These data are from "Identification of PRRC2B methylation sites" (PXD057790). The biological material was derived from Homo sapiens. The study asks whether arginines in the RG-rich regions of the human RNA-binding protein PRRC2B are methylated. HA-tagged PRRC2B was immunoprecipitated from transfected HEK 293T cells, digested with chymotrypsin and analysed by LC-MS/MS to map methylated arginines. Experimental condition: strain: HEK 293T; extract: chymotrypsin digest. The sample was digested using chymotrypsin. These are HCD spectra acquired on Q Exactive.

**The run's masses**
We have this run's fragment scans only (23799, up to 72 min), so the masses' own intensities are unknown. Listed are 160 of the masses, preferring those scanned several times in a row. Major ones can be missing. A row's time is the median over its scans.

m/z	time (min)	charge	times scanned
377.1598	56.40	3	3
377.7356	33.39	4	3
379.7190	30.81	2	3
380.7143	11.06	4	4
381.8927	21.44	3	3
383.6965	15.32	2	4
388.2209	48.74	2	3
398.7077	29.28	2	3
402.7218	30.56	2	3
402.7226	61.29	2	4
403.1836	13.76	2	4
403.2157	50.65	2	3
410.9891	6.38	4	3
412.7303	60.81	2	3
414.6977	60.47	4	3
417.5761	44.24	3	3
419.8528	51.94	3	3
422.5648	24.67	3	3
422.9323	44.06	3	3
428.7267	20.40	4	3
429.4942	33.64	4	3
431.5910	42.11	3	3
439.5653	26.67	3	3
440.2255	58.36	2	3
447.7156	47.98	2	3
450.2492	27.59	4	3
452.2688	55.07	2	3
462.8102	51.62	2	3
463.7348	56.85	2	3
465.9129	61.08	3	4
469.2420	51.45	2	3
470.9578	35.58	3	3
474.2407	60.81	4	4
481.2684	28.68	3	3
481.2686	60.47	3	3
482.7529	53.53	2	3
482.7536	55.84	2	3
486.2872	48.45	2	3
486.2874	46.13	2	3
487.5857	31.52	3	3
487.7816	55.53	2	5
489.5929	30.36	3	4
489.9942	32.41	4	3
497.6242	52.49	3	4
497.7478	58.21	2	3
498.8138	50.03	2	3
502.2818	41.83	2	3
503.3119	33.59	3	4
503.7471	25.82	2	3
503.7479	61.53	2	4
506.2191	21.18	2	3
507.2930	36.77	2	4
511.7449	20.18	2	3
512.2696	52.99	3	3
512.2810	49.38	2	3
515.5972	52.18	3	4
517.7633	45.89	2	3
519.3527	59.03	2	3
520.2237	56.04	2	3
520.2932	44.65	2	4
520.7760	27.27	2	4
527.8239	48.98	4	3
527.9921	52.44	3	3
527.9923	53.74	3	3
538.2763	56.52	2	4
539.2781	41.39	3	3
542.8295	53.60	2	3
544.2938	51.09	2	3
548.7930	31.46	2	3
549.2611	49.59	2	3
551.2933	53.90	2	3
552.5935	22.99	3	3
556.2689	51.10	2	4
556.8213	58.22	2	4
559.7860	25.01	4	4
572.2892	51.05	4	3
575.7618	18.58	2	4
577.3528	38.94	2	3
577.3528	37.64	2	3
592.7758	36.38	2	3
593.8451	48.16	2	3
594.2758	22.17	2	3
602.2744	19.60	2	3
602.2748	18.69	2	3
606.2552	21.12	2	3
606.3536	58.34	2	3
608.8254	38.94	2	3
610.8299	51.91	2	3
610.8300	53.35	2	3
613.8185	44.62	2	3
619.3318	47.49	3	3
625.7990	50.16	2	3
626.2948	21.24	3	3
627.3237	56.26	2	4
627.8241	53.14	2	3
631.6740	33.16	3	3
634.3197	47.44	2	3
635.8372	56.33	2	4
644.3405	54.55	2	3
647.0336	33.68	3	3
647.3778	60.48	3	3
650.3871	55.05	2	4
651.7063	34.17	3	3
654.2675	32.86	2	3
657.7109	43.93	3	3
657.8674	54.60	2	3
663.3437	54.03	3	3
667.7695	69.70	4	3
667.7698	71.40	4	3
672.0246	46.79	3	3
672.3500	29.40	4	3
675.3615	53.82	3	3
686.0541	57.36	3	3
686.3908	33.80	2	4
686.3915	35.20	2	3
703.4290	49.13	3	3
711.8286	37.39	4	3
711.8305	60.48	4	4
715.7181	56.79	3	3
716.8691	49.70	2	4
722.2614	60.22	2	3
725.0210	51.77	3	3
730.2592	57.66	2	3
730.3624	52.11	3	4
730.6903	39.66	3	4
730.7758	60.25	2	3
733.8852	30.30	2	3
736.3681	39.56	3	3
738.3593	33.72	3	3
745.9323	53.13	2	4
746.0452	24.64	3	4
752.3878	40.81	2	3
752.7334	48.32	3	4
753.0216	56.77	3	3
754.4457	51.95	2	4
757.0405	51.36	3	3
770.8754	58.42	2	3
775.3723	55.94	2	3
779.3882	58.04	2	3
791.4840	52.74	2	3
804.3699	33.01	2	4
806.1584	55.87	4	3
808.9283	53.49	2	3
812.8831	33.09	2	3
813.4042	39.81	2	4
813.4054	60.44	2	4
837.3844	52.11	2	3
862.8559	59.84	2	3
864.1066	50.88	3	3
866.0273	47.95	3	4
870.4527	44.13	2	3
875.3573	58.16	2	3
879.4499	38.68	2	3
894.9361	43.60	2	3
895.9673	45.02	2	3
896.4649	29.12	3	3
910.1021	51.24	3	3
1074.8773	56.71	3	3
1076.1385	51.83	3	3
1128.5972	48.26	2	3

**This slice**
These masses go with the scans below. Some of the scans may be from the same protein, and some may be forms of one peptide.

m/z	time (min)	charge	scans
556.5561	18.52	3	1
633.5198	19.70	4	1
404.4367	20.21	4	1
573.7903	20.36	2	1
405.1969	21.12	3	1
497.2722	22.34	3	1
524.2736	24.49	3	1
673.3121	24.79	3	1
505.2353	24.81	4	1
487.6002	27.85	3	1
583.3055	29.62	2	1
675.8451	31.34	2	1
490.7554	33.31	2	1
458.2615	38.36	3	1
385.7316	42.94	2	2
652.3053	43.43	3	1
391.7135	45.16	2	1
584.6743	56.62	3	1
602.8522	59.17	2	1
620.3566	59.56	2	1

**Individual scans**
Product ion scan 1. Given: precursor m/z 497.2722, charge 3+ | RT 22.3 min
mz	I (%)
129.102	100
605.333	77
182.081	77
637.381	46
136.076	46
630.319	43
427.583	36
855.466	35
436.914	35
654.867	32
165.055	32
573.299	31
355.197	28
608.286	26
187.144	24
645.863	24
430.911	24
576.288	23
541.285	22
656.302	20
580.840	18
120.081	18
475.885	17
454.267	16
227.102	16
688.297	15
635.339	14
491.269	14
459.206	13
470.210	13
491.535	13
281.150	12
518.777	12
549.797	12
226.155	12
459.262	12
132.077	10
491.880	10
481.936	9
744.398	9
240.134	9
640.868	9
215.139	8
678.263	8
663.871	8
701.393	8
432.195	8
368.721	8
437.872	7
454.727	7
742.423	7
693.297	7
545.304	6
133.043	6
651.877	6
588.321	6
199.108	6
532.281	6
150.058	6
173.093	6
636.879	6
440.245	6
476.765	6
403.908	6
Matched peaks: y1 +Y 182.081, y2 +V 281.150, y5 +PEK 635.339, y8 2+ +GPK 459.262, b5 573.299, b6 +G 630.319, b8 +PK 855.466, b9 2+ +P 476.765, b10 2+ +E 541.285, b11 2+ +K 605.333, b12 2+ +V 654.867, b10-H2O 2+ 532.281, b12-H2O 2+ 645.863, a5 545.304, precursor-H2O 3+ 491.269, KPE internal 355.197, PEKV internal 454.267, Imm-Y 136.076
Peptide call: IRSSEGPKPEKVY
Confidence: 99%

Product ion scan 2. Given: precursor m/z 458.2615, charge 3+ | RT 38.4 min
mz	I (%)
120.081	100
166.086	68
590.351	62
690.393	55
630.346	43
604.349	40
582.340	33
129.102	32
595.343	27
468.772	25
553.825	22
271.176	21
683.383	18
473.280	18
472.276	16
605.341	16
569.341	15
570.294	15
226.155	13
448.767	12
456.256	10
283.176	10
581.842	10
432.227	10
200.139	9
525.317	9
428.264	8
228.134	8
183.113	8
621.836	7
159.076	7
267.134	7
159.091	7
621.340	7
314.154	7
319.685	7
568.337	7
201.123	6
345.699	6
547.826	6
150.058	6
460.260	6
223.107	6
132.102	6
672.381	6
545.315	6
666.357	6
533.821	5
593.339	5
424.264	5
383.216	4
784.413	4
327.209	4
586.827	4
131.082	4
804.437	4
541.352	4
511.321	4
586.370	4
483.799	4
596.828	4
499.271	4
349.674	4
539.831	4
Matched peaks: y1 +F 166.086, y2 +T 267.134, y5 +RIG 593.339, y6 +P 690.393, y6 2+ 345.699, y7 +N 804.437, y11 2+ 630.346, b4 456.256, b5 +L 569.341, b6 +N 683.383, b8 2+ +PR 468.772, b9 2+ +I 525.317, b10 2+ +G 553.825, b11 2+ +T 604.349, y6-H2O 672.381, y11-H2O 2+ 621.340, y11-NH3 2+ 621.836, b6-NH3 666.357, b8-NH3 2+ 460.260, b10-NH3 2+ 545.315, b11-H2O 2+ 595.343, a4 428.264, GT-CO internal 131.082, GT internal 159.076, LN-CO internal 200.139, LN internal 228.134, PRIG internal 424.264, Imm-F 120.081
Peptide call: IGRELNPRIGTF
Confidence: 99%

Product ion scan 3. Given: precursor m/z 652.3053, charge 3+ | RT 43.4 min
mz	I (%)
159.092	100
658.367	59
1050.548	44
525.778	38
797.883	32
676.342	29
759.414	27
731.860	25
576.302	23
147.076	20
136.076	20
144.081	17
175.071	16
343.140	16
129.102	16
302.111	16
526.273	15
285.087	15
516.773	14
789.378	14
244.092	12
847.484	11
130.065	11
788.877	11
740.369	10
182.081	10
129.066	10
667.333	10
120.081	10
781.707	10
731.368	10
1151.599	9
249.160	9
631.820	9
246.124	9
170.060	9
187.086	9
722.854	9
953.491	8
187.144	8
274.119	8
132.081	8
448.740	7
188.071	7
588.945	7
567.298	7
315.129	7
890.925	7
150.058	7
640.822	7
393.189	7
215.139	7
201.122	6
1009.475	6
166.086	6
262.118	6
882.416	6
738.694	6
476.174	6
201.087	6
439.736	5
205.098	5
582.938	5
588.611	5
Matched peaks: y1 +W 205.098, y5 658.367, y6 +T 759.414, y7 2+ +H 448.740, y8 +G 953.491, y9 +P 1050.548, y9 2+ 525.778, y10 +T 1151.599, y10 2+ 576.302, y11 2+ +E 640.822, y12 2+ +A 676.342, y13 2+ +Q 740.369, y14 2+ +D 797.883, y15 2+ +W 890.925, b2 +SS 175.071, b4 +WD 476.174, y1-H2O 187.086, y7-H2O 2+ 439.736, y9-H2O 2+ 516.773, y10-H2O 2+ 567.298, y11-H2O 2+ 631.820, y12-H2O 2+ 667.333, y13-H2O 2+ 731.368, y13-NH3 2+ 731.860, y14-H2O 2+ 788.877, y14-NH3 2+ 789.378, y15-NH3 2+ 882.416, b3-H2O 343.140, a2 147.076, AE internal 201.087, SL internal 201.122, DQ internal 244.092, SW-CO internal 246.124, SW internal 274.119, WD internal 302.111, DQA internal 315.129, TPGH internal 393.189, Imm-W 159.092
Peptide call: SSWDQAETPGHTPSLRW
Confidence: 99%

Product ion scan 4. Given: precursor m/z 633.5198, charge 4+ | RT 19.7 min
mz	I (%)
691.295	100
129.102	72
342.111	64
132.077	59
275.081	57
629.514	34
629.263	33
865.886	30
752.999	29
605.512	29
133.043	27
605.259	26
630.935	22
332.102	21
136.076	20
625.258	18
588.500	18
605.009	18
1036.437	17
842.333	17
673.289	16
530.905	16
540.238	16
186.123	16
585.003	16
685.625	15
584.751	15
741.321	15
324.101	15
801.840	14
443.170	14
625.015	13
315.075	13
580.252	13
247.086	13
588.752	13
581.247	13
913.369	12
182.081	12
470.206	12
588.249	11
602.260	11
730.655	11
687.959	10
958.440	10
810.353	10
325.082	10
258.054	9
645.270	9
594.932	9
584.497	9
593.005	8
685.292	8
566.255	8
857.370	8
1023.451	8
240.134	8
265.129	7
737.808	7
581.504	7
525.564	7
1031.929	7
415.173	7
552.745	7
Matched peaks: y1 +Y 182.081, y2 +C[Carbamidomethyl] 342.111, y3 +K 470.206, y6 +DEQ 842.333, y7 +A 913.369, y17 2+ 1036.437, y17 3+ 691.295, y19 3+ +GK 752.999, y20 4+ +C[Carbamidomethyl] 605.009, b2 +NC[Carbamidomethyl] 275.081, b3 +G 332.102, b13 2+ 741.321, b14 3+ +H 540.238, b16 3+ +AD 602.260, b17 3+ +E 645.270, b18 3+ +Q 687.959, b19 3+ +K 730.655, y2-H2O 324.101, y4-H2O 580.252, b2-NH3 258.054, b3-NH3 315.075, b4-NH3 443.170, a2 247.086, precursor-NH3 4+ 629.263, GK internal 186.123, Imm-C(cam) 133.043, Imm-Y 136.076, y20 4+ iso1 605.259, y20 4+ iso2 605.512, precursor-NH3 4+ iso1 629.514
Peptide call: NC[Carbamidomethyl]GKPGHLARDC[Carbamidomethyl]DHADEQKC[Carbamidomethyl]Y
Confidence: 99%

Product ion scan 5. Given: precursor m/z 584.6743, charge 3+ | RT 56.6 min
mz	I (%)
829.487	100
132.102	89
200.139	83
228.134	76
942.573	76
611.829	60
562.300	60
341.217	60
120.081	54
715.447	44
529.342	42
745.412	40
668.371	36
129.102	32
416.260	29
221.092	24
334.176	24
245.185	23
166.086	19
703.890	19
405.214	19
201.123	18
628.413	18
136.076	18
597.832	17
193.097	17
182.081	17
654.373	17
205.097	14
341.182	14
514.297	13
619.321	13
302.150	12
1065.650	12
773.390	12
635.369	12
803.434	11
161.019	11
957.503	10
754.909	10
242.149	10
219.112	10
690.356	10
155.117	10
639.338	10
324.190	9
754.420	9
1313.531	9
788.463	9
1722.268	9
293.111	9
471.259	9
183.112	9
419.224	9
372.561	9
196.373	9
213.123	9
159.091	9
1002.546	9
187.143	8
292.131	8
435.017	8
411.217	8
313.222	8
Matched peaks: y1 +L 132.102, y2 +L 245.185, b2 +GY 221.092, b3 +I 334.176, b4 +A 405.214, b11 2+ 562.300, b12 2+ +V 611.829, b13 2+ +L 668.371, b14 2+ +A 703.890, b15 2+ +T 754.420, b15-H2O 2+ 745.412, a2 193.097, AIG internal 242.149, IAK internal 313.222, Imm-Y 136.076
Peptide call: GYIAKAIGPHDVLATLL
Confidence: 98%

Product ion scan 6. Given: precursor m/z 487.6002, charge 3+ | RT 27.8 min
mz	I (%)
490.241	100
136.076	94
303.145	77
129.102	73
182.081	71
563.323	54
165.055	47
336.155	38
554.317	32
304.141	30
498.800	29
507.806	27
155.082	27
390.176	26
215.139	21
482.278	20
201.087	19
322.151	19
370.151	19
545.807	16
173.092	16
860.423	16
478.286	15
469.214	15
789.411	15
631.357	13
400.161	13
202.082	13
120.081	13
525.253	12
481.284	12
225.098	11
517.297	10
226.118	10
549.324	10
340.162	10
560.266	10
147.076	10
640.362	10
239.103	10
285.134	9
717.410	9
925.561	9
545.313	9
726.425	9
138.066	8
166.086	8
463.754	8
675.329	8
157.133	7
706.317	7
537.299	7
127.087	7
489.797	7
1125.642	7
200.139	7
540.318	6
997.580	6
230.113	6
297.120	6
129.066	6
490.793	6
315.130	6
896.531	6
Matched peaks: y1 +Y 182.081, y2 +G 239.103, y3 +P 336.155, b2 +EA 201.087, b8 896.531, b9 +T 997.580, b10 +Q 1125.642, b10 2+ 563.323, b12 2+ +PG 640.362, b10-H2O 2+ 554.317, b12-H2O 2+ 631.357, a2 173.092, Imm-Y 136.076
Peptide call: EAAKVRIQTQPGY
Confidence: 99%

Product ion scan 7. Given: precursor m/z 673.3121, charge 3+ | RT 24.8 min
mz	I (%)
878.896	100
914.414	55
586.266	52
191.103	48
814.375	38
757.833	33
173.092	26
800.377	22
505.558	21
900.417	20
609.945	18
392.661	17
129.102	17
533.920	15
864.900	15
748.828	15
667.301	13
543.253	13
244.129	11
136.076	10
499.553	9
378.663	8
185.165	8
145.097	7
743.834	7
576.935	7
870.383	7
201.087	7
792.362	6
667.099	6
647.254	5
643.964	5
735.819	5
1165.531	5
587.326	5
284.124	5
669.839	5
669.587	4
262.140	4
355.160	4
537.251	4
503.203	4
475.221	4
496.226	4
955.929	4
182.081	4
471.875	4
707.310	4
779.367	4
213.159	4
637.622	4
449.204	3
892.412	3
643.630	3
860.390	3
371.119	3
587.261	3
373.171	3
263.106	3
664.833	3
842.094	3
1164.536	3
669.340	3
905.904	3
Matched peaks: y2 +TA 191.103, y3 +A 262.140, b4 503.203, b6 +SG 647.254, b7 2+ +H 392.661, b8 2+ +L 449.204, b12 2+ 707.310, b13 2+ +T 757.833, b14 2+ +I 814.375, b15 2+ +E 878.896, b16 2+ +A 914.414, y2-H2O 173.092, y3-H2O 244.129, y4-H2O 373.171, b13-H2O 2+ 748.828, b15-NH3 2+ 870.383, b16-NH3 2+ 905.904, b17-H2O 2+ 955.929, precursor-H2O 3+ 667.301, EA internal 201.087
Peptide call: RC[Carbamidomethyl]GESGHLAREC[Carbamidomethyl]TIEATA
Confidence: 99%

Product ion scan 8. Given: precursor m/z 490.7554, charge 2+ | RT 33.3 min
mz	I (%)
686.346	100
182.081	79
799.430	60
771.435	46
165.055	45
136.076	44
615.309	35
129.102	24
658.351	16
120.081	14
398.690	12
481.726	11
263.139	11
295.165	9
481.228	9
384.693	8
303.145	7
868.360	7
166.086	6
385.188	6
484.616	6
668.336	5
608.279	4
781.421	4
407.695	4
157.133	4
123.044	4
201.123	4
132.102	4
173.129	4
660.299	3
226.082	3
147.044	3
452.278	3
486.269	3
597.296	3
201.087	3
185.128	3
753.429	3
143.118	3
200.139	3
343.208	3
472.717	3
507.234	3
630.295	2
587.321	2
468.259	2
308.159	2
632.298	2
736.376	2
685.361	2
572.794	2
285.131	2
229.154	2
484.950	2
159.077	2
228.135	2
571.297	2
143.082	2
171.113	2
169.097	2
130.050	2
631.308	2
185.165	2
Matched peaks: y1 +Y 182.081, y2 +L 295.165, b4 486.269, b5 +E 615.309, b5 2+ 308.159, b6 +A 686.346, b7 +L 799.430, b4-H2O 468.259, b5-H2O 597.296, b6-H2O 668.336, b7-H2O 781.421, a6 658.351, a7 771.435, AL-CO internal 157.133, TV-CO internal 173.129, AL internal 185.128, EA internal 201.087, TV internal 201.123, Imm-Y 136.076
Peptide call: ERTVEALY
Confidence: 95%

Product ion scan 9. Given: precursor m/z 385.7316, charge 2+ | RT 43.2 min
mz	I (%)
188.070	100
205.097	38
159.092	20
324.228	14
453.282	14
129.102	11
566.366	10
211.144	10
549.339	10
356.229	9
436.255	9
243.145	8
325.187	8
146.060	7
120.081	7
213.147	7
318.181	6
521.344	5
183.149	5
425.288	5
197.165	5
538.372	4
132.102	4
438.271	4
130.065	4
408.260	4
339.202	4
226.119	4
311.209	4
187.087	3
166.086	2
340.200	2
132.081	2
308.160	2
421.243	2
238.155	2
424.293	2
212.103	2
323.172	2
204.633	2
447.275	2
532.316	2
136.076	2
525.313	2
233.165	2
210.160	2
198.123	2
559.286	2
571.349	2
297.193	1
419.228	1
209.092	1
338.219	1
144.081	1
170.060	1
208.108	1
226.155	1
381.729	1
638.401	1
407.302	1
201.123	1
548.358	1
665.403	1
Matched peaks: y1 +W 205.097, y2 +L 318.181, b4 356.229, b5 +P 453.282, b6 +L 566.366, y1-H2O 187.087, b4-H2O 338.219, b4-NH3 339.202, b5-NH3 436.255, b6-H2O 548.358, b6-NH3 549.339, a5 425.288, a6 538.372, GVAP internal 325.187, Imm-W 159.092
Peptide call: KGVAPLW
Confidence: 80%

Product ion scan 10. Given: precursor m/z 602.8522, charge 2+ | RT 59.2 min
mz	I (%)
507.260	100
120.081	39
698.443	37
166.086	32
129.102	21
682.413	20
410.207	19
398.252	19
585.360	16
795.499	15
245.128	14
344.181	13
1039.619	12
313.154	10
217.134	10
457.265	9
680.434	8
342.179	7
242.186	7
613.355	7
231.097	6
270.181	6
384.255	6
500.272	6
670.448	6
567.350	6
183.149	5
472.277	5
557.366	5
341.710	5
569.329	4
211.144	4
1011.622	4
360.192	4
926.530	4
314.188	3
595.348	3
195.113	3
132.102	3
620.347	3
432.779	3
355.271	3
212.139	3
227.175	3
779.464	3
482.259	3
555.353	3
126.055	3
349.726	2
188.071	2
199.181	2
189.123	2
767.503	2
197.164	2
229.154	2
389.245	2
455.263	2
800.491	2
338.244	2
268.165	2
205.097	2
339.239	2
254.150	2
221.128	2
Matched peaks: y1 +F 166.086, y2 +F 313.154, y3 +P 410.207, y4 +P 507.260, y5 +L 620.347, b2 +IK 242.186, b4 +TE 472.277, b5 +I 585.360, b6 +L 698.443, b6 2+ 349.726, b7 +P 795.499, b7 2+ 398.252, b9 +PF 1039.619, b5-H2O 567.350, b6-H2O 680.434, b7-H2O 2+ 389.245, a5 557.366, a6 670.448, a7 767.503, a9 1011.622, LP-CO internal 183.149, PP internal 195.113, IL-CO internal 199.181, LP internal 211.144, PF-CO internal 217.134, IL internal 227.175, TE internal 231.097, PF internal 245.128, PPF internal 342.179, TEI internal 344.181, LPPF internal 455.263, TEIL internal 457.265, Imm-F 120.081
Peptide call: IKTEILPPFF
Confidence: 99%

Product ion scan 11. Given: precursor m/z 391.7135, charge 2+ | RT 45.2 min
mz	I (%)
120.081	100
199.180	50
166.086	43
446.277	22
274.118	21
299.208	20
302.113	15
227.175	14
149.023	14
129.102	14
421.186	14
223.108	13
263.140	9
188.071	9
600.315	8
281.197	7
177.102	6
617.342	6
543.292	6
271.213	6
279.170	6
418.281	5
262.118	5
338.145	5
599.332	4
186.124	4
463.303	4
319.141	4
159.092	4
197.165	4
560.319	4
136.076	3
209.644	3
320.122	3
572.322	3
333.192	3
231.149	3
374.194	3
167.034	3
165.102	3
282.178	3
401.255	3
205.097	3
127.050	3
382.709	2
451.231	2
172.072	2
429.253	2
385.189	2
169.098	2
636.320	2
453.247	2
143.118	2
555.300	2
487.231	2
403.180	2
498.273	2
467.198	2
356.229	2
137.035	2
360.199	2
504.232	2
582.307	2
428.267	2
Matched peaks: y1 +F 166.086, y2 +G 223.108, b2 +KG 186.124, b3 +I 299.208, b4 +F 446.277, b5 +N 560.319, b6 +G 617.342, y2-H2O 205.097, y3-H2O 319.141, y3-NH3 320.122, b2-NH3 169.098, b3-H2O 281.197, b3-NH3 282.178, b4-H2O 428.267, b4-NH3 429.253, b5-NH3 543.292, b6-H2O 599.332, b6-NH3 600.315, a3 271.213, a4 418.281, precursor-H2O 2+ 382.709, NG internal 172.072, FN internal 262.118, Imm-F 120.081
Peptide call: KGIFNGF
Confidence: 99%

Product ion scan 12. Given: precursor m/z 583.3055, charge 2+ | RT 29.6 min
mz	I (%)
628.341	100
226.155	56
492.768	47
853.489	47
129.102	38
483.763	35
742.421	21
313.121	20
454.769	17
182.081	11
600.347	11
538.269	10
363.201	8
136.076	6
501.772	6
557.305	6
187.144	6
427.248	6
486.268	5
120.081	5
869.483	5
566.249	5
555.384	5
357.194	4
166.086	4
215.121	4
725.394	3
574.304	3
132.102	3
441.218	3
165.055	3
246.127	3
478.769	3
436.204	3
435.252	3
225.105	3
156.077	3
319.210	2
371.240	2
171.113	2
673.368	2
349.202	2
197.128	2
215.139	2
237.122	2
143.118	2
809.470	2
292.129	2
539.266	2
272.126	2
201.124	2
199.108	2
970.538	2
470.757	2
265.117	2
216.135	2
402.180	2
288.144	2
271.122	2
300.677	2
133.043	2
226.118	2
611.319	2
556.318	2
Matched peaks: y1 +Y 182.081, y2 +M 313.121, y3 +K 441.218, y4 +P 538.269, b2 +TL 215.139, b3 +R 371.240, b4 +D 486.268, b5 +A 557.305, b6 +A 628.341, b7 +P 725.394, b7 2+ 363.201, b8 +K 853.489, b8 2+ 427.248, b9 2+ +M 492.768, b2-H2O 197.128, b6-NH3 611.319, b9-H2O 2+ 483.763, a2 187.144, a6 600.347, precursor-H2O 2+ 574.304, PK internal 226.155, PKM internal 357.194, Imm-Y 136.076
Peptide call: TLRDAAPKMY
Confidence: 99%

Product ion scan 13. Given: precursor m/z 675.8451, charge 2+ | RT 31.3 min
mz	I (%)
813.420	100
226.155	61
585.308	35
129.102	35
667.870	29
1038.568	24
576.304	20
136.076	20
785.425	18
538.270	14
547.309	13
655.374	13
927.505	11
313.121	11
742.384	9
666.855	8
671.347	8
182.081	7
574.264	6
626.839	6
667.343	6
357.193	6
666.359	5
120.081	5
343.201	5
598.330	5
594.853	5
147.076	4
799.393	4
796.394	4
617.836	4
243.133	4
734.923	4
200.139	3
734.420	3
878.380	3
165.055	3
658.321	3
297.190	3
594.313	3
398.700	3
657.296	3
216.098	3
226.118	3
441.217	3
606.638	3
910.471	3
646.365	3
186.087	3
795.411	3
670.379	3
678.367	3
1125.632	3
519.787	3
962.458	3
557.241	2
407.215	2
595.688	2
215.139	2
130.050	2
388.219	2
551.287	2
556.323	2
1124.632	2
Relative to scan 12, this peptide measures about 185.08 Da heavier. Shared peaks include scan 12's y1, y2, y3 and y4. Moved by the same mass: scan 12's b3 to 556.323 (b5 here), b4 to 671.347 (b6 here), b5 to 742.384 (b7 here), b6 to 813.420 (b8 here), b7 to 910.471 (b9 here).
Matched peaks: y1 +Y 182.081, y2 +M 313.121, y3 +K 441.217, y4 +P 538.270, b2 +AN 186.087, b5 +TLR 556.323, b6 +D 671.347, b7 +A 742.384, b8 +A 813.420, b8 2+ 407.215, b9 +P 910.471, b10 +K 1038.568, b10 2+ 519.787, b11 2+ +M 585.308, b8-H2O 795.411, b8-NH3 796.394, b8-NH3 2+ 398.700, b11-H2O 2+ 576.304, a8 785.425, TL internal 215.139, NT internal 216.098, PK internal 226.155, APK internal 297.190, PKM internal 357.193, Imm-Y 136.076
Peptide call: ANTLRDAAPKMY
Confidence: 99%

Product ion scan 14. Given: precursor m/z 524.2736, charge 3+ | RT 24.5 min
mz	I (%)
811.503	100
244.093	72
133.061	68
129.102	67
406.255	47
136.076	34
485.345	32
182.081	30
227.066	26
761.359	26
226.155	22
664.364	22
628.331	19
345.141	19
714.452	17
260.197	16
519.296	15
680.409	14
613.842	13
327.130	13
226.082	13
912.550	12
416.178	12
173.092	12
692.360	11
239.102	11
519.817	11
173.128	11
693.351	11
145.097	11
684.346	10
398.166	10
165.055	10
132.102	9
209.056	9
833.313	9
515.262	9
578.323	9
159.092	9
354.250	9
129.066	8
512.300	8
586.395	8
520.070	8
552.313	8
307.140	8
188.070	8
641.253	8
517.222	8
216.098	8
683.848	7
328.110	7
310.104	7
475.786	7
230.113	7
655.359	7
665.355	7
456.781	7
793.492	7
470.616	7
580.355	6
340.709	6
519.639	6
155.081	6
Matched peaks: y1 +L 132.102, y2 +K 260.197, y4 +PK 485.345, y5 +T 586.395, y7 +GA 714.452, y8 +P 811.503, y8 2+ 406.255, y9 +T 912.550, y9 2+ 456.781, y11 2+ +DQ 578.323, y12 2+ +A 613.842, y13 2+ +T 664.364, b2 +DQ 244.093, b3 +T 345.141, b4 +A 416.178, y8-H2O 793.492, y10-NH3 2+ 512.300, y13-H2O 2+ 655.359, b2-H2O 226.082, b2-NH3 227.066, b3-H2O 327.130, b3-NH3 328.110, b4-H2O 398.166, b6-H2O 641.253, a2 216.098, GA internal 129.066, TA-CO internal 145.097, PG internal 155.081, TA internal 173.092, PK internal 226.155, QT internal 230.113, PKK internal 354.250, PGATPK internal 552.313
Peptide call: DQTADQTPGATPKKL
Confidence: 99%

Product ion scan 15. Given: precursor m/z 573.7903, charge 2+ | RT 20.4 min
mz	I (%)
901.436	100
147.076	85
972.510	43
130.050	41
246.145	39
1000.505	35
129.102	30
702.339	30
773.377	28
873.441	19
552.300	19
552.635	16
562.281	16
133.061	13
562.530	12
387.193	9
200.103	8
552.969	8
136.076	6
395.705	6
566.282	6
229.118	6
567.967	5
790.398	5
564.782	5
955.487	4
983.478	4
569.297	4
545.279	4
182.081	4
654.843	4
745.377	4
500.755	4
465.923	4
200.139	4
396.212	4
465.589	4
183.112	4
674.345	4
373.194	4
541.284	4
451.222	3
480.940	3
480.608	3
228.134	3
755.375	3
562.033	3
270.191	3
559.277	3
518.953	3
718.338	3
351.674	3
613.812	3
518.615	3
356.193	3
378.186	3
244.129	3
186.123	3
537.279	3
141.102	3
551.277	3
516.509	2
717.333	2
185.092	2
Matched peaks: y1 +Q 147.076, y2 +V 246.145, b2 +IR 270.191, b6 702.339, b6 2+ 351.674, b7 +A 773.377, b7 2+ 387.193, b8 +Q 901.436, b8 2+ 451.222, b9 +V 1000.505, b9 2+ 500.755, y1-NH3 130.050, y2-H2O 228.134, y2-NH3 229.118, y3-H2O 356.193, b7-H2O 755.375, b7-H2O 2+ 378.186, b9-NH3 983.478, a6 674.345, a8 873.441, a9 972.510, precursor-H2O 2+ 564.782, AQ internal 200.103
Peptide call: IRESSEAQVQ
Confidence: 99%

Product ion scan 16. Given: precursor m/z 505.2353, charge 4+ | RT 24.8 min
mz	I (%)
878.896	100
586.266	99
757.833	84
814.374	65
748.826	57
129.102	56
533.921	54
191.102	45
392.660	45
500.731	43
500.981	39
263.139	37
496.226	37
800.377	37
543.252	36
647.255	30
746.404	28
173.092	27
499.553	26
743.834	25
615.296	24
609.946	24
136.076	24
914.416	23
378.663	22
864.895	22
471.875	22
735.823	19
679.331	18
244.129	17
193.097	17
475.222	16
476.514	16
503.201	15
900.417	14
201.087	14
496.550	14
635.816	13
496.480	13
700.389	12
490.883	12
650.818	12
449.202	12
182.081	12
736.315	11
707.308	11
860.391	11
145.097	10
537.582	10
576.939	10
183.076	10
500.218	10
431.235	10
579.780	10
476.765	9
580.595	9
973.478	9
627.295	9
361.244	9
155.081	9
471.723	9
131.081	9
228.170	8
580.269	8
Same neutral mass as scan 7, at another charge and at about the same time. Shared peaks include scan 7's b7 2+, b8 2+, b12 2+, b13 2+, b14 2+, b15 2+, b16 2+ and y2.
Matched peaks: y2 +TA 191.102, b4 503.201, b6 +SG 647.255, b7 2+ +H 392.660, b8 2+ +L 449.202, b11 2+ +ARE 627.295, b12 2+ +C[Carbamidomethyl] 707.308, b12 3+ 471.875, b13 2+ +T 757.833, b14 2+ +I 814.374, b14 3+ 543.252, b15 2+ +E 878.896, b15 3+ 586.266, b16 2+ +A 914.416, b16 3+ 609.946, y2-H2O 173.092, y3-H2O 244.129, b13-H2O 2+ 748.826, precursor-H2O 4+ 500.731, precursor-NH3 4+ 500.981, EA-H2O internal 183.076, EA internal 201.087
Peptide call: RC[Carbamidomethyl]GESGHLAREC[Carbamidomethyl]TIEATA
Confidence: 99%

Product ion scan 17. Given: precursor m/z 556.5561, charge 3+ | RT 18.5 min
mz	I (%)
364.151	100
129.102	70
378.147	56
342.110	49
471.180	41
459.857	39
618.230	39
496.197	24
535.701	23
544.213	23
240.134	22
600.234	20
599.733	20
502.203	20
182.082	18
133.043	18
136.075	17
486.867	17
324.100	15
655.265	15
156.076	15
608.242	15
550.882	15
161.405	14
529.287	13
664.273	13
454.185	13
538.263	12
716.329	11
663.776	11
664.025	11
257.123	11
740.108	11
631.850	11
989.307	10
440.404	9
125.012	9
Matched peaks: y1 +Y 182.082, y2 +C[Carbamidomethyl] 342.110, y5 2+ +EQK 364.151, b5 618.230, b6 2+ +H 378.147, b8 2+ +AD 471.180, b9 2+ +E 535.701, b10 2+ +Q 599.733, b11 2+ +K 663.776, y2-H2O 324.100, b11-NH3 2+ 655.265, precursor-NH3 3+ 550.882, Imm-C(cam) 133.043, Imm-Y 136.075, b10 2+ iso1 600.234, b11 2+ iso1 664.273
Peptide call: ARDC[Carbamidomethyl]DHADEQKC[Carbamidomethyl]Y
Confidence: 99%

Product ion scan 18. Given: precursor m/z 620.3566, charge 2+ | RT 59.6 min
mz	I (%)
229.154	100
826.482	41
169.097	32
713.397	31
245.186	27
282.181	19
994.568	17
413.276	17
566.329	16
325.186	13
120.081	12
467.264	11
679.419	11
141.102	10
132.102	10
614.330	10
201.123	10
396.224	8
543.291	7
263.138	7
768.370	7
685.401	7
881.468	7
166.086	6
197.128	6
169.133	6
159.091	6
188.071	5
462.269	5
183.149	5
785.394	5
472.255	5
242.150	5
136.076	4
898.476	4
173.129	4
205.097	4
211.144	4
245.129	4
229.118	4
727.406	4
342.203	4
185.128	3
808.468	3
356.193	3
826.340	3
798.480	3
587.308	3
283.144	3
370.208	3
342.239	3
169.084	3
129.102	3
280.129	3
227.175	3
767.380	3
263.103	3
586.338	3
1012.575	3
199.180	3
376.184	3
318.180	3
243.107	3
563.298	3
Matched peaks: y1 +L 132.102, y2 +P 229.154, y3 +L 342.239, b5 396.224, b6 +F 543.291, b8 +NQ 785.394, b9 +I 898.476, y2-H2O 211.144, b8-H2O 767.380, b8-NH3 768.370, NQI internal 356.193, PLFN internal 472.255, PLFNQI internal 713.397, Imm-F 120.081
Peptide call: GAGPLFNQILPL
Confidence: 99%

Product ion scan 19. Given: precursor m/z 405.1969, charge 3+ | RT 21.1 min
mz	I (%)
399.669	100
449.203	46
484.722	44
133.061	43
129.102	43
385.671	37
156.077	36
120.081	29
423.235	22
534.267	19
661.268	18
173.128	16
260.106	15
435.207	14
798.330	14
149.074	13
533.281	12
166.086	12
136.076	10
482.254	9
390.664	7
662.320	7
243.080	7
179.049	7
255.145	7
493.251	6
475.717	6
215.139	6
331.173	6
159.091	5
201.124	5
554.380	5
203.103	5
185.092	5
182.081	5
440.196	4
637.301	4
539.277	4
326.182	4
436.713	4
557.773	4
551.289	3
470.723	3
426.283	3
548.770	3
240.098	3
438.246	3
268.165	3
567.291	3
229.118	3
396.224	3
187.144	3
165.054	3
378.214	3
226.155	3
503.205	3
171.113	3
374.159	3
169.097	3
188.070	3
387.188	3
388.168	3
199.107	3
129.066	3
Matched peaks: y1 +N 133.061, b3 +RC[Carbamidomethyl]G 374.159, b4 +E 503.205, b6 +TG 661.268, b7 +H 798.330, b7 2+ 399.669, b8 2+ +V 449.203, b9 2+ +A 484.722, y2-NH3 229.118, b7-H2O 2+ 390.664, b8-H2O 2+ 440.196, b9-H2O 2+ 475.717
Peptide call: RC[Carbamidomethyl]GETGHVAIN
Confidence: 99%

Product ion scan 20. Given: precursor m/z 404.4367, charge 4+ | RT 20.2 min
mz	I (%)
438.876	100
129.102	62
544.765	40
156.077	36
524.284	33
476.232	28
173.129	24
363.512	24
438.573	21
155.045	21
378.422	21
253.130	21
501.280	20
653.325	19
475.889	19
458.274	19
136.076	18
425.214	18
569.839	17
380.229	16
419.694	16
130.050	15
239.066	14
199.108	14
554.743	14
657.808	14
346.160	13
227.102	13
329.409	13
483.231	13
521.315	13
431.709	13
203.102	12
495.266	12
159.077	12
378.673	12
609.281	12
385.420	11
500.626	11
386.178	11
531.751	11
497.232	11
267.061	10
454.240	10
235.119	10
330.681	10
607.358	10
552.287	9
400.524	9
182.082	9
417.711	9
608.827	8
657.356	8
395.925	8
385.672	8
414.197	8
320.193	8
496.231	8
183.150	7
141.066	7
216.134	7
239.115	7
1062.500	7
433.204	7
Matched peaks: y1 +H 156.077, y2 +P 253.130, y7 2+ 419.694, y8 2+ +I 476.232, y9 2+ +H 544.765, y9 3+ 363.512, y10 2+ +E 609.281, y11 2+ +P 657.808, y11 3+ 438.876, y11 4+ 329.409, b9 1062.500, b9 2+ 531.751, y2-H2O 235.119, y6-H2O 2+ 346.160, b2-NH3 155.045, RND internal 386.178
Peptide call: NGEPEHIERNDAPH
Confidence: 99%

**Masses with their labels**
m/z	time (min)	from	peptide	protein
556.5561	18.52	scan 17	ARDC[Carbamidomethyl]DHADEQKC[Carbamidomethyl]Y	CNBP
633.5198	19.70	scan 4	NC[Carbamidomethyl]GKPGHLARDC[Carbamidomethyl]DHADEQKC[Carbamidomethyl]Y	CNBP
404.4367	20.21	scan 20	NGEPEHIERNDAPH	LBR
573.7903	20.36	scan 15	IRESSEAQVQ	PRRC2C
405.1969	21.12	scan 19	RC[Carbamidomethyl]GETGHVAIN	CNBP
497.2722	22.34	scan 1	IRSSEGPKPEKVY	PRRC2C
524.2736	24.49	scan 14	DQTADQTPGATPKKL	SF3B1
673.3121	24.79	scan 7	RC[Carbamidomethyl]GESGHLAREC[Carbamidomethyl]TIEATA	CNBP
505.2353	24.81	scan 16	RC[Carbamidomethyl]GESGHLAREC[Carbamidomethyl]TIEATA	CNBP
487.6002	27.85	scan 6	EAAKVRIQTQPGY	SLC25A3
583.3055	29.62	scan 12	TLRDAAPKMY	SLC25A3
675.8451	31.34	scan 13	ANTLRDAAPKMY	SLC25A3
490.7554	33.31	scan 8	ERTVEALY	SLC25A3
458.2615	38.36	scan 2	IGRELNPRIGTF	LBR
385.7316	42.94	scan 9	KGVAPLW (uncertain)	SLC25A3, if the peptide is right
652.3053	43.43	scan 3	SSWDQAETPGHTPSLRW	SF3B1
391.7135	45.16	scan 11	KGIFNGF	SLC25A3
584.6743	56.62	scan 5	GYIAKAIGPHDVLATLL	SF3B1
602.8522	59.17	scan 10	IKTEILPPFF	SF3B1
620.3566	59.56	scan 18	GAGPLFNQILPL	SF3B1

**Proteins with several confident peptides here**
- Scans 1 and 15: 2 peptides of Protein PRRC2C (PRRC2C, Q9Y520). These scans cover residues 863-872 and 973-985 of its 2896 residues.
- Scans 2 and 20: 2 peptides of Delta(14)-sterol reductase LBR (LBR, Q14739). These scans cover residues 133-146 and 370-381 of its 615 residues.
- Scans 3, 5, 10, 14 and 18: 5 peptides of Splicing factor 3B subunit 1 (SF3B1, O75533). These scans cover residues 201-232, 527-538, 806-815 and 1082-1098 of its 1304 residues.
- Scans 4, 7, 16, 17 and 19: 4 peptides of CCHC-type zinc finger nucleic acid binding protein (CNBP, P62633). These scans cover residues 100-120, 139-149 and 160-177 of its 177 residues.
- Scans 6, 8, 11, 12 and 13: 5 peptides of Solute carrier family 25 member 3 (SLC25A3, Q00325). These scans cover residues 101-107, 184-208 and 239-246 of its 362 residues. Scan 9 may belong here too.